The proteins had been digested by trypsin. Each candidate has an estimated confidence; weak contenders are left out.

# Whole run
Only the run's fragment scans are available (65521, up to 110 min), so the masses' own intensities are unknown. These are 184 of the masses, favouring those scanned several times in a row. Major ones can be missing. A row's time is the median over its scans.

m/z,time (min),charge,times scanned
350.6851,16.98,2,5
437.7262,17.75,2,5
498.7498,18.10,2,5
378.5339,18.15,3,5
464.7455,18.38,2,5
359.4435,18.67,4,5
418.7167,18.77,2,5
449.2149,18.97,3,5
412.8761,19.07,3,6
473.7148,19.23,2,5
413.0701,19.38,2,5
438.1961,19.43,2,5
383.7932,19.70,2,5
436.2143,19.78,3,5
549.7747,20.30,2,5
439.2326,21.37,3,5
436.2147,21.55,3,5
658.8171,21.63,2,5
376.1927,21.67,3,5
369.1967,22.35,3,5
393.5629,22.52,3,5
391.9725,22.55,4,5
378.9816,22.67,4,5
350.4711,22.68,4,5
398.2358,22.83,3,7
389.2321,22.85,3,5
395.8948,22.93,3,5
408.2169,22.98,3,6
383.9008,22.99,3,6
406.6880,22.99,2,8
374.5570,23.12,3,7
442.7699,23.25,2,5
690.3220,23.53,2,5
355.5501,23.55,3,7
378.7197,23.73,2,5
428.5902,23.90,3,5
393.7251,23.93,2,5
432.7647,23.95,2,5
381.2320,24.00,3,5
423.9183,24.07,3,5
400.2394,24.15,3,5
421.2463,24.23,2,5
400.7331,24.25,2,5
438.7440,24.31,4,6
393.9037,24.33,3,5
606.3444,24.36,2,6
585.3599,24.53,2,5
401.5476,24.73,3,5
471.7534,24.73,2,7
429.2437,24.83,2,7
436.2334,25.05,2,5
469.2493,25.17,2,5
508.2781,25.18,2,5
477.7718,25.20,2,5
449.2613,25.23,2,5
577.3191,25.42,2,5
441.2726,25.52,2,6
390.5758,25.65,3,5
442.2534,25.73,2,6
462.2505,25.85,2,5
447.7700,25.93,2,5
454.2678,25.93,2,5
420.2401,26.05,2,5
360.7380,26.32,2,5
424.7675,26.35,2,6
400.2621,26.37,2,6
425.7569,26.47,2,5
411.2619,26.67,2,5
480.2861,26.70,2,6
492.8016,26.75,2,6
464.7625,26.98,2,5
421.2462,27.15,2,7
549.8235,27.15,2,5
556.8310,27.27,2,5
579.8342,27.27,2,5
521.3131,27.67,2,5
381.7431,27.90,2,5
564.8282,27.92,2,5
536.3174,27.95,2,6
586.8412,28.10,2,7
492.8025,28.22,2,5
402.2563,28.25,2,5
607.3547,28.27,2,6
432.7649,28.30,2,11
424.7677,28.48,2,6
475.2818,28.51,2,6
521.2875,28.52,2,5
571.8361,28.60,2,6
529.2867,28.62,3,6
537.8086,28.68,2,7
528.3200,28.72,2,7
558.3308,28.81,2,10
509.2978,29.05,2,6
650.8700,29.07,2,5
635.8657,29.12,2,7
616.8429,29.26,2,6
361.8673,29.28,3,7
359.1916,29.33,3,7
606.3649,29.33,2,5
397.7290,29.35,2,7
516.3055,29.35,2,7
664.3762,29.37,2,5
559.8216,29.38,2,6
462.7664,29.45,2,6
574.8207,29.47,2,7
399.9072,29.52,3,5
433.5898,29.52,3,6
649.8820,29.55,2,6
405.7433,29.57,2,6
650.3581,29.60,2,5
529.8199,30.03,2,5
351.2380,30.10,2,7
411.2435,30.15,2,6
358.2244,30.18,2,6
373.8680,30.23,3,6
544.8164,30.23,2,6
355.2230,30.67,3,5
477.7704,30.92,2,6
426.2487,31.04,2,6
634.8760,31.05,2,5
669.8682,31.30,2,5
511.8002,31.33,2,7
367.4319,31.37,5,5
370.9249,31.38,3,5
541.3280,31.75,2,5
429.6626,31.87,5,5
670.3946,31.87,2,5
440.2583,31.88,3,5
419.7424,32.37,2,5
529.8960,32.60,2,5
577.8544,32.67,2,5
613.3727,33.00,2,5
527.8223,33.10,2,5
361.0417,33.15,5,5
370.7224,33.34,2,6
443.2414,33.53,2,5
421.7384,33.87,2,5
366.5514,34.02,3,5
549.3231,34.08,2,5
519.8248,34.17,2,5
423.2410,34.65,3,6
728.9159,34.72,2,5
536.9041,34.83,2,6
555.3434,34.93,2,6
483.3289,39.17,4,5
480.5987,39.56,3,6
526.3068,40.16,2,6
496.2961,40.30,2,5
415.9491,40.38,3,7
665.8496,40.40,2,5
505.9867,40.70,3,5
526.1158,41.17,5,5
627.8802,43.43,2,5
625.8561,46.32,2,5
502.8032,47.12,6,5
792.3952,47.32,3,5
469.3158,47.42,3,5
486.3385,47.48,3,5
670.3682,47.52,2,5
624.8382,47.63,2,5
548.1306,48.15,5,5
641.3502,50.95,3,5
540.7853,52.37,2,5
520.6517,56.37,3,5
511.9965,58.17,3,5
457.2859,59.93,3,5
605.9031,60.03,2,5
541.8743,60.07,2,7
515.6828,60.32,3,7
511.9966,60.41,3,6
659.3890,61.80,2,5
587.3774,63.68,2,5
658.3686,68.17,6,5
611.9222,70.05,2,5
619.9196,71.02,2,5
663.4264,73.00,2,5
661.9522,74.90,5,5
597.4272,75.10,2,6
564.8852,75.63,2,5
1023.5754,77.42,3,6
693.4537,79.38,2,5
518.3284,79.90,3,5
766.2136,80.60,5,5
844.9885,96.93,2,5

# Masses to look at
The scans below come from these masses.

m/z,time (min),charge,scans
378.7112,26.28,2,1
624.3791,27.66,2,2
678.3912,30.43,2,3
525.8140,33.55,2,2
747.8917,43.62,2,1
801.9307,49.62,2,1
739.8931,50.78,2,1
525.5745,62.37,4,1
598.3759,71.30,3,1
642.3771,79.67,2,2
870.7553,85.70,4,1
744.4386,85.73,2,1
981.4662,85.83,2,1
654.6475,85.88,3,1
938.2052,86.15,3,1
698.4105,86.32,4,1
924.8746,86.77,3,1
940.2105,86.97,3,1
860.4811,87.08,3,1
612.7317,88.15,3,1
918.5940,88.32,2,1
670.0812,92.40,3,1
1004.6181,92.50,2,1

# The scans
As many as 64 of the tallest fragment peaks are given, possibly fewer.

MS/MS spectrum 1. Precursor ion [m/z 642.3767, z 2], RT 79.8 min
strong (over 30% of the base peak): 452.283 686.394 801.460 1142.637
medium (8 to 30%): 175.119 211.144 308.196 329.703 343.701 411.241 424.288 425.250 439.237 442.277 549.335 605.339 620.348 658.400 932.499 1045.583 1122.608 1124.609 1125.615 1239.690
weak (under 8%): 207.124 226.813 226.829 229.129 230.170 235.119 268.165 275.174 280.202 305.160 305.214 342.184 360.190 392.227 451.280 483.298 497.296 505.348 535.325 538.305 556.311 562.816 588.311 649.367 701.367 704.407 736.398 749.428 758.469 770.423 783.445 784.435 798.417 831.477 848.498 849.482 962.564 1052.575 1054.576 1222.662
Annotation: 175.119 (y1 +R), 749.428 (y6), 848.498 (y7 +V), 535.325 (b2 +[TMTpro]-MV), 649.367 (b3 +N), 736.398 (b4 +S), 849.482 (b5 +L), 962.564 (b6 +L), 305.160 (y2-NH3), 831.477 (b5-H2O), 305.214 (tag ion)
Possible identities: {"[TMTpro]-MVNSLLFR": 0.90}
Looks chimeric with: [TMTpro]-FPHPPLMPVYPVAR (3+, m/z 642.36): 442.277 (y4), 549.335 (b2), 605.339 (y5), 686.394 (b3), 704.407 (y6), 783.445 (b4), 801.460 (y7), 932.499 (y8), 1045.583 (y9), 1142.637 (y10), 1239.690 (y11)

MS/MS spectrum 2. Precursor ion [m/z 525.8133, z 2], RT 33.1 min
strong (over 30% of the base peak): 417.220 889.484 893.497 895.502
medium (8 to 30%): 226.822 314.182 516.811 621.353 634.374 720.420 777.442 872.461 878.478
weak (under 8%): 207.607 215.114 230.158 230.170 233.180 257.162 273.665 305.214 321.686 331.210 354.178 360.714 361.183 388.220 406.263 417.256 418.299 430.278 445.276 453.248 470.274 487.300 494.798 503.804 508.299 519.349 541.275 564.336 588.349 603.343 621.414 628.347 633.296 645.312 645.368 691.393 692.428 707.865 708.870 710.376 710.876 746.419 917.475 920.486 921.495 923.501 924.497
Annotation: 331.210 (y3 +GVR), 430.278 (y4 +V), 487.300 (y5 +G), 588.349 (y6 +T), 645.368 (y7 +G), 406.263 (b1 +[TMTpro]-T), 564.336 (b3 +GT), 621.353 (b4 +G), 720.420 (b5 +V), 777.442 (b6 +G), 257.162 (y2-NH3), 314.182 (y3-NH3), 470.274 (y5-NH3), 628.347 (y7-NH3), 445.276 (b2-H2O), 603.343 (b4-H2O), 692.428 (a5), 516.811 (prec-H2O 2+), 305.214 (tag ion)
Possible identities: {"[TMTpro]-TGTGVGVR": 0.99}

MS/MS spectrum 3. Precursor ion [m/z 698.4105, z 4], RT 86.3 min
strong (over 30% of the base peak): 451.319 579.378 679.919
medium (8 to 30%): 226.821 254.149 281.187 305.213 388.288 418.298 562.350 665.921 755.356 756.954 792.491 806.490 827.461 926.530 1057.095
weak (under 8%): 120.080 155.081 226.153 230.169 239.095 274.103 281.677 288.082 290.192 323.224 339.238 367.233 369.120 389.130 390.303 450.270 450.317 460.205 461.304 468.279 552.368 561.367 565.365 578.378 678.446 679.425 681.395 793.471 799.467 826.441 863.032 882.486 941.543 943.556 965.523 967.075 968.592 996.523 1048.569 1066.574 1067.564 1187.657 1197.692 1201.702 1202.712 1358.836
Annotation: 451.319 (y1 +K[TMTpro]), 579.378 (y2 +Q), 290.192 (y2 2+), 678.446 (y3 +V), 793.471 (y4 +D), 965.523 (y6 +GD), 1066.574 (y7 +T), 418.298 (b1 +[TMTpro]-I), 565.365 (b2 +F), 827.461 (b4 +DF), 926.530 (b5 +V), 1358.836 (b6 +K[TMTpro]), 679.919 (b6 2+), 756.954 (b8 2+ +PG), 806.490 (b9 2+ +V), 863.032 (b10 2+ +I), 1057.095 (b14 2+), 561.367 (y2-H2O), 562.350 (y2-NH3), 281.677 (y2-NH3 2+), 390.303 (a1), 799.467 (a4), 155.081 (internal-PG), 254.149 (internal-PGV), 274.103 (internal-TGD), 288.082 (internal-GDD), 367.233 (internal-PGVI), 389.130 (internal-TGDD), 468.279 (internal-PGVIT), 120.080 (immonium F), 305.213 (tag ion)
Possible identities: {"[TMTpro]-IFDFVK[TMTpro]PGVITGDDVQK[TMTpro]": 0.99}

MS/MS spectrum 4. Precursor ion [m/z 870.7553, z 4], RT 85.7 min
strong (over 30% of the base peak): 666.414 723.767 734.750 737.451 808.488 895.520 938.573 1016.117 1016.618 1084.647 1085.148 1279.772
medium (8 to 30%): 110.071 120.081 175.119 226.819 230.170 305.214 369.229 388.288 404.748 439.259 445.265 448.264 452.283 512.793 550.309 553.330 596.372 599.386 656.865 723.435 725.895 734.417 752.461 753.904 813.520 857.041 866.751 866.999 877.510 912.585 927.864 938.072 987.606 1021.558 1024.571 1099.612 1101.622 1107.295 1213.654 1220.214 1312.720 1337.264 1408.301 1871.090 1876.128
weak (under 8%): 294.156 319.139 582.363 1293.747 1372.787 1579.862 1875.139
Annotation: 175.119 (y1 +R), 599.386 (y5), 813.520 (y7 +LT), 912.585 (y8 +V), 1279.772 (y12), 1875.139 (y14 +YK[TMTpro]), 938.072 (y14 2+), 987.606 (y15 2+ +V), 1016.117 (y16 2+ +G), 1084.647 (y17 2+ +H), 723.435 (y17 3+), 452.283 (b1 +[TMTpro]-F), 553.330 (b2 +T), 666.414 (b3 +I), 737.451 (b4 +A), 808.488 (b5 +A), 895.520 (b6 +S), 1099.612 (b8 +FG), 1213.654 (b9 +N), 1312.720 (b10 +V), 753.904 (b12 2+ +HG), 734.417 (b15 3+ +VYK[TMTpro]), 582.363 (y5-NH3), 877.510 (b6-H2O), 1024.571 (b7-H2O), 294.156 (internal-VHG), 319.139 (internal-FGN), 596.372 (internal-YK[TMTpro]), 752.461 (internal-GVYK[TMTpro]), 110.071 (immonium H), 120.081 (immonium F), 305.214 (tag ion), 723.767 (y17 3+ 13C), 734.750 (b15 3+ 13C), 938.573 (y14 2+ 13C), 1016.618 (y16 2+ 13C), 1085.148 (y17 2+ 13C), 1876.128 (y14 13C)
Possible identities: {"[TMTpro]-FTIAASFGNVHGVYK[TMTpro]PGNVVLTPTILR": 0.99}

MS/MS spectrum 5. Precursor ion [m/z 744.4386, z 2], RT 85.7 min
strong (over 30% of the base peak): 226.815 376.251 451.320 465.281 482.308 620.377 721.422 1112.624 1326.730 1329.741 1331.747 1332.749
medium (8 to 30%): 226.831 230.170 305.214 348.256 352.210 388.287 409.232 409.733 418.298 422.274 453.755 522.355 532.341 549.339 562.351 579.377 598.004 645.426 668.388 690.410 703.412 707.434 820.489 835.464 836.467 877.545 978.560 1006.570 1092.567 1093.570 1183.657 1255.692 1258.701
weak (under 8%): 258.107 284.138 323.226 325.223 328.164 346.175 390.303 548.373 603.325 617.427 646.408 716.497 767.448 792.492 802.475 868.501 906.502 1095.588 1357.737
Annotation: 482.308 (y4), 668.388 (y5 +W), 868.501 (y7 +TV), 1112.624 (y9 +PF), 376.251 (b1 +[TMTpro]-A), 620.377 (b3 +PF), 721.422 (b4 +T), 820.489 (b5 +V), 1006.570 (b6 +W), 465.281 (y4-NH3), 1095.588 (y9-NH3), 703.412 (b4-H2O), 802.475 (b5-H2O), 348.256 (a1), 792.492 (a5), 328.164 (internal-PFT-H2O), 346.175 (internal-PFT), 305.214 (tag ion)
Possible identities: {"[TMTpro]-APFTVWPPLR": 0.99}

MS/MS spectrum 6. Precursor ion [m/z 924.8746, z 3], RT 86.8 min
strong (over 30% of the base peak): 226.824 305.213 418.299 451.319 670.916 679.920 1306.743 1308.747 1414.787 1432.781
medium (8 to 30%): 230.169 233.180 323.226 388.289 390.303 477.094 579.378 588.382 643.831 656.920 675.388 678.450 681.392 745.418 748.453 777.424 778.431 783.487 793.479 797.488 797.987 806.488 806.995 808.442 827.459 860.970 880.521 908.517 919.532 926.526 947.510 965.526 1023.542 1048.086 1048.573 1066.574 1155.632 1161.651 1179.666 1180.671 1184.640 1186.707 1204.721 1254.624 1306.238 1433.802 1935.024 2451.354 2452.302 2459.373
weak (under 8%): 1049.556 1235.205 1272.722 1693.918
Annotation: no ion series assigned
Possible identities: no reliable match

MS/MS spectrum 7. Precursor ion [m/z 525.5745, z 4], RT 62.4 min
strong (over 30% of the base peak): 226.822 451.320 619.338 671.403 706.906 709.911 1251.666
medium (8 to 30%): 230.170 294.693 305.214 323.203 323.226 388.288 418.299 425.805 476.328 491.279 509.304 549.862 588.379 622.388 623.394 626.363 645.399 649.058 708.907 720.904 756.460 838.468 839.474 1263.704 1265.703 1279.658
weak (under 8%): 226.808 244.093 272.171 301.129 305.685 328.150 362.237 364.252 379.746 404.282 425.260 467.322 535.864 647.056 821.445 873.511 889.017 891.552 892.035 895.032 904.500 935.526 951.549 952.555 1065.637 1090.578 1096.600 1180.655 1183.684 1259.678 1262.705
Annotation: 451.320 (y1 +K[TMTpro]), 588.379 (y2 +H), 294.693 (y2 2+), 645.399 (y3 +G), 323.203 (y3 2+), 379.746 (y4 2+ +L), 873.511 (y5 +D), 418.299 (b1 +[TMTpro]-L), 425.805 (b2 2+ +K[TMTpro]), 476.328 (b3 2+ +T), 549.862 (b4 2+ +F), 671.403 (b6 2+ +QD), 756.460 (b8 2+ +LG), 467.322 (b3-H2O 2+), 305.214 (tag ion)
Possible identities: {"[TMTpro]-LK[TMTpro]TFQDLGHK[TMTpro]": 0.99}

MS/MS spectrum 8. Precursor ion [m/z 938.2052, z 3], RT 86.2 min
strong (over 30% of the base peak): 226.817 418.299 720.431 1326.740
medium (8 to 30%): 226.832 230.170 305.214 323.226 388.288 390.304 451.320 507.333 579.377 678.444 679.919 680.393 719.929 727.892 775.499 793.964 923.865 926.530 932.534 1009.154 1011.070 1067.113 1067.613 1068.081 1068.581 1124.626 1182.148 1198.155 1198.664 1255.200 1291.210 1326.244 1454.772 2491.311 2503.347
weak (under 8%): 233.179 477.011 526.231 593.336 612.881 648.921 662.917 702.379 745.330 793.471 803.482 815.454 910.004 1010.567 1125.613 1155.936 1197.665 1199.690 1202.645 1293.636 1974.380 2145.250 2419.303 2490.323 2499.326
Relative to scan 3, the neutral mass is about 21.98 Da heavier. Recurring here: scan 3's b1, b5, b6 2+, y1, y2, y3 and y4. Moved by the same mass, divided by the ion's charge: that scan's b14 2+ to 1068.081.
Annotation: 451.320 (y1 +K[TMTpro]), 579.377 (y2 +Q), 678.444 (y3 +V), 793.471 (y4 +D), 1454.772 (y11), 727.892 (y11 2+), 1067.113 (y14 2+ +FVK[TMTpro]), 1124.626 (y15 2+ +D), 1198.155 (y16 2+ +F), 418.299 (b1 +[TMTpro]-I), 680.393 (b3 +FD), 926.530 (b5 +FV), 679.919 (b6 2+ +K[TMTpro]), 1010.567 (b13 2+), 1068.081 (b14 2+ +D), 719.929 (b7-NH3 2+), 390.304 (a1), 932.534 (prec-NH3 3+), 305.214 (tag ion), 1011.070 (b13 2+ 13C), 1067.613 (y14 2+ 13C), 1068.581 (b14 2+ 13C), 1198.664 (y16 2+ 13C)
Possible identities: {"[TMTpro]-IFDFVK[TMTpro]PGVITGDDVQK[TMTpro] with a sodium ion in place of a proton (+21.982 Da) (unlocalised)": 0.90}

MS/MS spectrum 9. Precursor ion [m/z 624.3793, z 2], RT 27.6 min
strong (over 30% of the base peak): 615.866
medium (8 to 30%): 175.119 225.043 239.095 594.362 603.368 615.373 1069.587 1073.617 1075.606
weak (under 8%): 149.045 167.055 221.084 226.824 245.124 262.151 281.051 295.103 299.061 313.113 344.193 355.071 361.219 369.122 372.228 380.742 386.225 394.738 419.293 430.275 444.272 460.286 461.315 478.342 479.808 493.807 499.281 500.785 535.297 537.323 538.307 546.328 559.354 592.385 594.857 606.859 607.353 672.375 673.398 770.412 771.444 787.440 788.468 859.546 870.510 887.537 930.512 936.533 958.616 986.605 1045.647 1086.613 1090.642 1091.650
Annotation: 175.119 (y1 +R), 262.151 (y2 +S), 361.219 (y3 +V), 460.286 (y4 +V), 559.354 (y5 +V), 673.398 (y6 +N), 787.440 (y7 +N), 461.315 (b1 +[TMTpro]-R), 788.468 (b4 +NNV), 394.738 (b4 2+), 887.537 (b5 +V), 444.272 (b5 2+), 986.605 (b6 +V), 493.807 (b6 2+), 537.323 (b7 2+ +S), 245.124 (y2-NH3), 344.193 (y3-NH3), 770.412 (y7-NH3), 672.375 (b3-NH3), 771.444 (b4-NH3), 386.225 (b4-NH3 2+), 870.510 (b5-NH3), 859.546 (a5), 958.616 (a6), 615.373 (prec-H2O 2+), 615.866 (prec-NH3 2+)
Possible identities: {"[TMTpro]-RNNVVVSR": 0.99}

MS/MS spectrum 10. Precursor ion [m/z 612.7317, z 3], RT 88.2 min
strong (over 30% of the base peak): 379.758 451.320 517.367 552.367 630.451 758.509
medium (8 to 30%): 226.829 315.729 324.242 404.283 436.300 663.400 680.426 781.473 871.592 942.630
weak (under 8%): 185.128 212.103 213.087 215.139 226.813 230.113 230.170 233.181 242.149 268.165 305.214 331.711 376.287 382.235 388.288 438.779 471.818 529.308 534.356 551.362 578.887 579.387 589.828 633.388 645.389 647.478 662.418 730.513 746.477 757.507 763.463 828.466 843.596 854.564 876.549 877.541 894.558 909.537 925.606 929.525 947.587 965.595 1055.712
Annotation: 451.320 (y1 +K[TMTpro]), 552.367 (y2 +T), 680.426 (y3 +Q), 781.473 (y4 +T), 894.558 (y5 +L), 965.595 (y6 +A), 404.283 (b1 +[TMTpro]-V), 517.367 (b2 +L), 630.451 (b3 +L), 758.509 (b4 +Q), 871.592 (b5 +L), 942.630 (b6 +A), 1055.712 (b7 +L), 534.356 (y2-H2O), 662.418 (y3-H2O), 663.400 (y3-NH3), 331.711 (y3-H2O 2+), 763.463 (y4-H2O), 382.235 (y4-H2O 2+), 876.549 (y5-H2O), 438.779 (y5-H2O 2+), 947.587 (y6-H2O), 854.564 (b5-NH3), 925.606 (b6-NH3), 376.287 (a1), 730.513 (a4), 843.596 (a5), 185.128 (internal-LA), 212.103 (internal-TQ-H2O), 215.139 (internal-LT), 230.113 (internal-TQ), 242.149 (internal-LQ), 305.214 (tag ion)
Possible identities: {"[TMTpro]-VLLQLALTQTK[TMTpro]": 0.99}

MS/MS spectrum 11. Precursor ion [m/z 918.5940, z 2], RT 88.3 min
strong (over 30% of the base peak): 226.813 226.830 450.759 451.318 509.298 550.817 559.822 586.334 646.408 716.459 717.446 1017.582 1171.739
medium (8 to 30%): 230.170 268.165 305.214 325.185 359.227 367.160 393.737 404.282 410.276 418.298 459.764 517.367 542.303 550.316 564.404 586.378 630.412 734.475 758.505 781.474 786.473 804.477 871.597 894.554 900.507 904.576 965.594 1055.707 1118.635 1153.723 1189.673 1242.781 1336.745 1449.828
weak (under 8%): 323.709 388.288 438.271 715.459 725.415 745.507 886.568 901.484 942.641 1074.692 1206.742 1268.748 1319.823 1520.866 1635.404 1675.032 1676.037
The same neutral mass as scan 10, in a different charge state and at about the same time. Recurring here: scan 10's b4, b5, b6, b7, y1, y4, y5 and y6.
Annotation: 451.318 (y1 +K[TMTpro]), 781.474 (y4 +TQT), 894.554 (y5 +L), 965.594 (y6 +A), 1206.742 (y8 +QL), 1319.823 (y9 +L), 404.282 (b1 +[TMTpro]-V), 517.367 (b2 +L), 758.505 (b4 +LQ), 871.597 (b5 +L), 942.641 (b6 +A), 1055.707 (b7 +L), 305.214 (tag ion)
Possible identities: {"[TMTpro]-VLLQLALTQTK[TMTpro]": 0.90}

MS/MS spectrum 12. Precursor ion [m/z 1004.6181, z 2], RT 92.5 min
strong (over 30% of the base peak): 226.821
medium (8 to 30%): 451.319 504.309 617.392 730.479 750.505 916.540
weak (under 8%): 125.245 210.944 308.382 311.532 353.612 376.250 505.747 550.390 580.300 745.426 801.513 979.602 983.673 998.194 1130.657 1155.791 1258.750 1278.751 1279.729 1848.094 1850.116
Annotation: 451.319 (y1 +K[TMTpro]), 550.390 (y2 +V), 750.505 (y4 +SL), 979.602 (y6 +TQ), 1278.751 (y9 +ADI), 376.250 (b1 +[TMTpro]-A), 504.309 (b2 +Q), 617.392 (b3 +I), 730.479 (b4 +I), 801.513 (b5 +A), 916.540 (b6 +D), 1130.657 (b8 +IT), 1258.750 (b9 +Q)
Possible identities: {"[TMTpro]-AQIIADITQSLVK[TMTpro]": 0.99}

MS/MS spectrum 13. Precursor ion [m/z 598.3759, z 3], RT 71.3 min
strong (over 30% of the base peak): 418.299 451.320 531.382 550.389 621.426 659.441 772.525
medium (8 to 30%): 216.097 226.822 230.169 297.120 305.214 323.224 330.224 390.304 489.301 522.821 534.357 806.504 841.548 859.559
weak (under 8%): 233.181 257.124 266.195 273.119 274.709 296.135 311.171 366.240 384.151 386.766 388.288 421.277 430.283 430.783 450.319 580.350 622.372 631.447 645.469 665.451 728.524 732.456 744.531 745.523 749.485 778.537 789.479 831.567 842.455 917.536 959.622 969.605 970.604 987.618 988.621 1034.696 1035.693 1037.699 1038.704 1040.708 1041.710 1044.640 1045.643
Annotation: 451.320 (y1 +K[TMTpro]), 550.389 (y2 +V), 621.426 (y3 +A), 749.485 (y4 +Q), 806.504 (y5 +G), 418.299 (b1 +[TMTpro]-L), 531.382 (b2 +L), 659.441 (b3 +Q), 772.525 (b4 +L), 859.559 (b5 +S), 987.618 (b6 +Q), 1044.640 (b7 +G), 732.456 (y4-NH3), 789.479 (y5-NH3), 917.536 (y6-NH3), 841.548 (b5-H2O), 969.605 (b6-H2O), 390.304 (a1), 631.447 (a3), 744.531 (a4), 831.567 (a5), 959.622 (a6), 216.097 (internal-SQ), 257.124 (internal-GQA), 273.119 (internal-SQG), 305.214 (tag ion), 988.621 (b6 13C)
Possible identities: {"[TMTpro]-LLQLSQGQAVK[TMTpro]": 0.99}

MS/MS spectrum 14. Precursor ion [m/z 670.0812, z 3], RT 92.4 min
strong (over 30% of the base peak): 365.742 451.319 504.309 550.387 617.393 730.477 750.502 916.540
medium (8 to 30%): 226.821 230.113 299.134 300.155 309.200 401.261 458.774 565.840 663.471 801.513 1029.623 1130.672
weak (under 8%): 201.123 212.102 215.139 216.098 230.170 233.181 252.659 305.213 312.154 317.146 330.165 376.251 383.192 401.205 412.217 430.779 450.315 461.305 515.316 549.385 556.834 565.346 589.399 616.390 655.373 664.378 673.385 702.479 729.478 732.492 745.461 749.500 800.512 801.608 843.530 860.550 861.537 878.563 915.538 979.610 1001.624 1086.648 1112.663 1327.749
Same neutral mass as scan 12, in a different charge state and at about the same time. The peaks in common include that scan's b4, b5, b6, b8, y1, y2, y4 and y6.
Annotation: 451.319 (y1 +K[TMTpro]), 550.387 (y2 +V), 663.471 (y3 +L), 750.502 (y4 +S), 878.563 (y5 +Q), 979.610 (y6 +T), 376.251 (b1 +[TMTpro]-A), 504.309 (b2 +Q), 617.393 (b3 +I), 730.477 (b4 +I), 801.513 (b5 +A), 916.540 (b6 +D), 1029.623 (b7 +I), 1130.672 (b8 +T), 732.492 (y4-H2O), 860.550 (y5-H2O), 861.537 (y5-NH3), 430.779 (y5-H2O 2+), 1112.663 (b8-H2O), 1327.749 (b10-H2O), 589.399 (a3), 702.479 (a4), 1001.624 (a7), 201.123 (internal-SL), 212.102 (internal-TQ-H2O), 215.139 (internal-IT), 216.098 (internal-QS), 230.113 (internal-TQ), 299.134 (internal-TQS-H2O), 300.155 (internal-IAD), 312.154 (internal-DIT-H2O), 317.146 (internal-TQS), 330.165 (internal-DIT), 401.205 (internal-ADIT), 305.213 (tag ion)
Possible identities: {"[TMTpro]-AQIIADITQSLVK[TMTpro]": 0.99}

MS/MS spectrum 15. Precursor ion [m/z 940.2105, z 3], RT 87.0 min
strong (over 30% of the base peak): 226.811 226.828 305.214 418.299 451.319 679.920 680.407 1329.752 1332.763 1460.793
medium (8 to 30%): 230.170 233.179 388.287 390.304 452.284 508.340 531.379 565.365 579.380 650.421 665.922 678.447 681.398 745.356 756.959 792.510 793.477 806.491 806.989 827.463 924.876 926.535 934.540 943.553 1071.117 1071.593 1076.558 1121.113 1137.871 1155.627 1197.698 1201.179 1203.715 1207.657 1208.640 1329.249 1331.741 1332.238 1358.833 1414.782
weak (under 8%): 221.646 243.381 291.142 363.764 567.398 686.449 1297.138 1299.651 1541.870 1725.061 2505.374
Compared with scan 3, the neutral mass is about 28.00 Da heavier. Shared peaks include that scan's b6, b6 2+, b8 2+, b9 2+, y1, y2, y3 and y4.
Annotation: 451.319 (y1 +K[TMTpro]), 579.380 (y2 +Q), 678.447 (y3 +V), 793.477 (y4 +D), 1207.657 (y8), 1460.793 (y11 +PGV), 1201.179 (y16 2+), 418.299 (b1 +[TMTpro]-I), 565.365 (b2 +F), 827.463 (b4 +DF), 926.535 (b5 +V), 1358.833 (b6 +K[TMTpro]), 679.920 (b6 2+), 756.959 (b8 2+ +PG), 806.491 (b9 2+ +V), 1725.061 (b10 +I), 1076.558 (y7-H2O), 390.304 (a1), 934.540 (prec-NH3 3+), 686.449 (internal-VK[TMTpro]PG), 305.214 (tag ion), 806.989 (b9 2+ 13C)
Possible identities: {"[TMTpro]-IFDFVK[TMTpro]PGVIT[Formyl]GDDVQK[TMTpro]": 0.85, "something else": 0.15}

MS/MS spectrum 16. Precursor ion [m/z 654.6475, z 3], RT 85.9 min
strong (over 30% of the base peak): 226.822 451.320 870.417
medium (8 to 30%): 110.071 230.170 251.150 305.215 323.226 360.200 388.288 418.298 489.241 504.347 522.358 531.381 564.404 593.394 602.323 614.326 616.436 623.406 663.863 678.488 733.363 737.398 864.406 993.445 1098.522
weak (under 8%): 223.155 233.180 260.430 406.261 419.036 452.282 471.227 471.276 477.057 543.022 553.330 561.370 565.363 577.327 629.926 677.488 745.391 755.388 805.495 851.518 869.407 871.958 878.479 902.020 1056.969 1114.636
Annotation: 360.200 (y3 +ANR), 489.241 (y4 +E), 602.323 (y5 +L), 733.363 (y6 +M), 864.406 (y7 +M), 993.445 (y8 +E), 406.261 (b1 +[TMTpro]-T), 553.330 (b2 +F), 755.388 (b4 +SD), 870.417 (b5 +D), 1098.522 (b7 +VE), 471.227 (y4-H2O), 305.215 (tag ion)
Possible identities: {"[TMTpro]-TFSDDVEMMLEANR": 0.99}

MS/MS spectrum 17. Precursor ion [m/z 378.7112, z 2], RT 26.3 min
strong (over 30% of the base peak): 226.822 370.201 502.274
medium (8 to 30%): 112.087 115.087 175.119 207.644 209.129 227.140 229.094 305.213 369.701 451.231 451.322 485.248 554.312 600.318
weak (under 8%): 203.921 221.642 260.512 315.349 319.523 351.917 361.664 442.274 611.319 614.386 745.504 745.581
Annotation: no ion series assigned
Possible identities: unknown

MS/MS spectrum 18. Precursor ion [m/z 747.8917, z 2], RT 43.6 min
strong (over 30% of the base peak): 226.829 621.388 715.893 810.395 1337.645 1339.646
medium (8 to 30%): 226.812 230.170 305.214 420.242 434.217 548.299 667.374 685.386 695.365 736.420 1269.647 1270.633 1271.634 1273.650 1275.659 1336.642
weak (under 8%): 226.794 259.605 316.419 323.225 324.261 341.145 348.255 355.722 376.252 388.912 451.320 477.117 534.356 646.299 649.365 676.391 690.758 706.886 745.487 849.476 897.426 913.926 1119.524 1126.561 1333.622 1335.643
Annotation: 451.320 (y1 +K[TMTpro]), 685.386 (y3 +SM[Oxidation]), 420.242 (b1 +[TMTpro]-D), 810.395 (b4 +FDQ), 897.426 (b5 +S), 534.356 (y2-CH4SO), 621.388 (y3-CH4SO), 667.374 (y3-H2O), 715.893 (prec-CH4SO 2+), 305.214 (tag ion)
Possible identities: {"[TMTpro]-DFDQSM[Oxidation]K[TMTpro]": 0.45, "something else": 0.55}

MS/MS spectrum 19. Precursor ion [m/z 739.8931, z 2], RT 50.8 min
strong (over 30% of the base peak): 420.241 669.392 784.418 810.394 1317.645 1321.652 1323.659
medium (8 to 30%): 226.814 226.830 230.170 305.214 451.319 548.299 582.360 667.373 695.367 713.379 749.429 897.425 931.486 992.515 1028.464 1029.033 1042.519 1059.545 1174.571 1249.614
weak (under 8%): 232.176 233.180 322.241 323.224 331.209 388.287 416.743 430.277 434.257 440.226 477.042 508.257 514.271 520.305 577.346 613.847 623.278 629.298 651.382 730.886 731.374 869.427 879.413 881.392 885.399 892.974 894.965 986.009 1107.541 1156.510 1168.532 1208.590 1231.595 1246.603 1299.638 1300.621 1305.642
Annotation: no ion series assigned
Possible identities: unknown
Seems to contain ions of: [TMTpro]-ESGK[TMTpro]TDQDTAFVGVR (3+, m/z 740.07): 331.209 (y3), 430.277 (y4), 577.346 (y5), 749.429 (y7), 992.515 (y9), 1107.541 (y10), 1208.590 (y11)

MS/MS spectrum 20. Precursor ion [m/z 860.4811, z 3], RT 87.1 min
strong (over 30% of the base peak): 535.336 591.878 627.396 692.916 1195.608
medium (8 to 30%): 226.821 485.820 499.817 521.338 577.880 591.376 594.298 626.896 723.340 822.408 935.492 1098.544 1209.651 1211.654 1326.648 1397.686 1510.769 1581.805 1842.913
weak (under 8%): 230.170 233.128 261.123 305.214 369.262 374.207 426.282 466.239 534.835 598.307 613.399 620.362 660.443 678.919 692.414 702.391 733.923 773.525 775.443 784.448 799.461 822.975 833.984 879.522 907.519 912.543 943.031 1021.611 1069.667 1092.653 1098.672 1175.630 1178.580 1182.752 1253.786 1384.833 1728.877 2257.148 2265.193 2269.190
Annotation: 466.239 (y4), 594.298 (y5 +Q), 723.340 (y6 +E), 822.408 (y7 +V), 935.492 (y8 +L), 1195.608 (y10 +PY), 598.307 (y10 2+), 1326.648 (y11 +M), 1397.686 (y12 +A), 1510.769 (y13 +L), 1581.805 (y14 +A), 1728.877 (y15 +F), 1842.913 (y16 +N), 369.262 (b1 2+ +[TMTpro]-K[TMTpro]), 426.282 (b2 2+ +N), 499.817 (b3 2+ +F), 1069.667 (b4 +A), 535.336 (b4 2+), 1182.752 (b5 +L), 591.878 (b5 2+), 1253.786 (b6 +A), 627.396 (b6 2+), 1384.833 (b7 +M), 692.916 (b7 2+), 822.975 (b9 2+ +PY), 879.522 (b10 2+ +L), 1178.580 (y10-NH3), 233.128 (internal-PY-CO), 261.123 (internal-PY), 374.207 (internal-PYL), 305.214 (tag ion)
Possible identities: {"[TMTpro]-K[TMTpro]NFALAMPYLVEQGFSR": 0.99}

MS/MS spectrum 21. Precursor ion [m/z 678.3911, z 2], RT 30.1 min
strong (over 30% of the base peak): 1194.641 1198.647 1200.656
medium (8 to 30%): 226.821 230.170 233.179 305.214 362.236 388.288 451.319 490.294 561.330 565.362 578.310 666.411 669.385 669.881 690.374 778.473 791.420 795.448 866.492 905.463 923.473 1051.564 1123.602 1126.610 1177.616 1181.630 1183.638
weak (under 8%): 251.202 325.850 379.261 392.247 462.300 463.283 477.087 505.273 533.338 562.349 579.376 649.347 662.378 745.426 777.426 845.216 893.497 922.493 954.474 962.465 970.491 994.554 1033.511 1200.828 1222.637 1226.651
Annotation: 451.319 (y1 +K[TMTpro]), 565.362 (y2 +N), 666.411 (y3 +T), 795.448 (y4 +E), 866.492 (y5 +A), 994.554 (y6 +Q), 362.236 (b1 +[TMTpro]-G), 490.294 (b2 +Q), 561.330 (b3 +A), 690.374 (b4 +E), 791.420 (b5 +T), 905.463 (b6 +N), 462.300 (a2), 533.338 (a3), 662.378 (a4), 669.385 (prec-H2O 2+), 669.881 (prec-NH3 2+), 305.214 (tag ion)
Possible identities: {"[TMTpro]-GQAETNK[TMTpro]": 0.99}

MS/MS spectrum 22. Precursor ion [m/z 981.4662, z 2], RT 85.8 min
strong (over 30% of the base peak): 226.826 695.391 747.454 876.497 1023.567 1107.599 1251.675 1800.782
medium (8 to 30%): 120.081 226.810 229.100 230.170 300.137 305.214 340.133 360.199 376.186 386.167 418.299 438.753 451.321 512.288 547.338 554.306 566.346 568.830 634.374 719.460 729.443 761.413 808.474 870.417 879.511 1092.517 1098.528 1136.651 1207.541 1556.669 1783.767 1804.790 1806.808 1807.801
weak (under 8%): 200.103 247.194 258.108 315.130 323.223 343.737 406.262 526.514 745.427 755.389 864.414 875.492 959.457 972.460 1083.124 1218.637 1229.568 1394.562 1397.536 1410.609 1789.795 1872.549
The same neutral mass as scan 16, at another charge and at about the same time. Recurring here: scan 16's b1, b4, b5, b7, y3 and y7.
Annotation: 360.199 (y3 +ANR), 864.414 (y7), 1092.517 (y9 +VE), 1207.541 (y10 +D), 1556.669 (y13 +FSD), 406.262 (b1 +[TMTpro]-T), 755.389 (b4 +FSD), 870.417 (b5 +D), 1098.528 (b7 +VE), 1229.568 (b8 +M), 972.460 (prec-H2O 2+), 120.081 (immonium F), 305.214 (tag ion)
Possible identities: {"[TMTpro]-TFSDDVEMMLEANR": 0.90}

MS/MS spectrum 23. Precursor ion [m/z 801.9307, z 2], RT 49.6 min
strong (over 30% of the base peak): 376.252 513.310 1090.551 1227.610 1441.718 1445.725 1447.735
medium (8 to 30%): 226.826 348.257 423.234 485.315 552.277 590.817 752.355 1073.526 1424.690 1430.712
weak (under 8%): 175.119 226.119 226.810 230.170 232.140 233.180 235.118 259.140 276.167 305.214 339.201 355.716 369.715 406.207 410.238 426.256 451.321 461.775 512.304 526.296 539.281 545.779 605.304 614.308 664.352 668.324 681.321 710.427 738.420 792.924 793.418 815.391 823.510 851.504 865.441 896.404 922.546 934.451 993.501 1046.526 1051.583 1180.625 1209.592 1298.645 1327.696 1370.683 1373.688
Annotation: 175.119 (y1 +R), 276.167 (y2 +T), 423.234 (y3 +F), 552.277 (y4 +E), 681.321 (y5 +E), 752.355 (y6 +A), 865.441 (y7 +L), 993.501 (y8 +Q), 1090.551 (y9 +P), 545.779 (y9 2+), 1227.610 (y10 +H), 614.308 (y10 2+), 376.252 (b1 +[TMTpro]-A), 513.310 (b2 +H), 738.420 (b4 +PQ), 851.504 (b5 +L), 426.256 (b5 2+), 922.546 (b6 +A), 461.775 (b6 2+), 1051.583 (b7 +E), 526.296 (b7 2+), 1180.625 (b8 +E), 590.817 (b8 2+), 1327.696 (b9 +F), 664.352 (b9 2+), 259.140 (y2-NH3), 406.207 (y3-NH3), 1073.526 (y9-NH3), 1209.592 (y10-H2O), 605.304 (y10-H2O 2+), 348.257 (a1), 485.315 (a2), 710.427 (a4), 823.510 (a5), 792.924 (prec-H2O 2+), 793.418 (prec-NH3 2+), 226.119 (internal-PQ), 235.118 (internal-HP), 339.201 (internal-PQL), 410.238 (internal-PQLA), 539.281 (internal-PQLAE), 668.324 (internal-PQLAEE), 305.214 (tag ion)
Possible identities: {"[TMTpro]-AHPQLAEEFTR": 0.99}

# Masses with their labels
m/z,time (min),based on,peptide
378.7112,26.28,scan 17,unknown
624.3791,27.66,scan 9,[TMTpro]-RNNVVVSR
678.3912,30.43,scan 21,[TMTpro]-GQAETNK[TMTpro]
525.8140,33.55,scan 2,[TMTpro]-TGTGVGVR
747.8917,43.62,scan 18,[TMTpro]-DFDQSM[Oxidation]K[TMTpro] (only a guess)
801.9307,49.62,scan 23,[TMTpro]-AHPQLAEEFTR
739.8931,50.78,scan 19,unknown
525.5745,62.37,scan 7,[TMTpro]-LK[TMTpro]TFQDLGHK[TMTpro]
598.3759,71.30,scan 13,[TMTpro]-LLQLSQGQAVK[TMTpro]
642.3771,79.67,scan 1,[TMTpro]-MVNSLLFR
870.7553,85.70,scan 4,[TMTpro]-FTIAASFGNVHGVYK[TMTpro]PGNVVLTPTILR
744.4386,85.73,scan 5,[TMTpro]-APFTVWPPLR
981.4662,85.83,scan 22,[TMTpro]-TFSDDVEMMLEANR
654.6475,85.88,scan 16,[TMTpro]-TFSDDVEMMLEANR
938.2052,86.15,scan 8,"[TMTpro]-IFDFVK[TMTpro]PGVITGDDVQK[TMTpro] and a sodium ion in place of a proton (+21.982 Da), position not fixed by the fragments"
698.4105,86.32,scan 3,[TMTpro]-IFDFVK[TMTpro]PGVITGDDVQK[TMTpro]
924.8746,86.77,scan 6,unknown
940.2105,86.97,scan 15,[TMTpro]-IFDFVK[TMTpro]PGVIT[Formyl]GDDVQK[TMTpro]
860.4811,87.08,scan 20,[TMTpro]-K[TMTpro]NFALAMPYLVEQGFSR
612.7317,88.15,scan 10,[TMTpro]-VLLQLALTQTK[TMTpro]
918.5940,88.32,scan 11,[TMTpro]-VLLQLALTQTK[TMTpro]
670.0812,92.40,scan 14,[TMTpro]-AQIIADITQSLVK[TMTpro]
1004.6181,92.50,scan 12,[TMTpro]-AQIIADITQSLVK[TMTpro]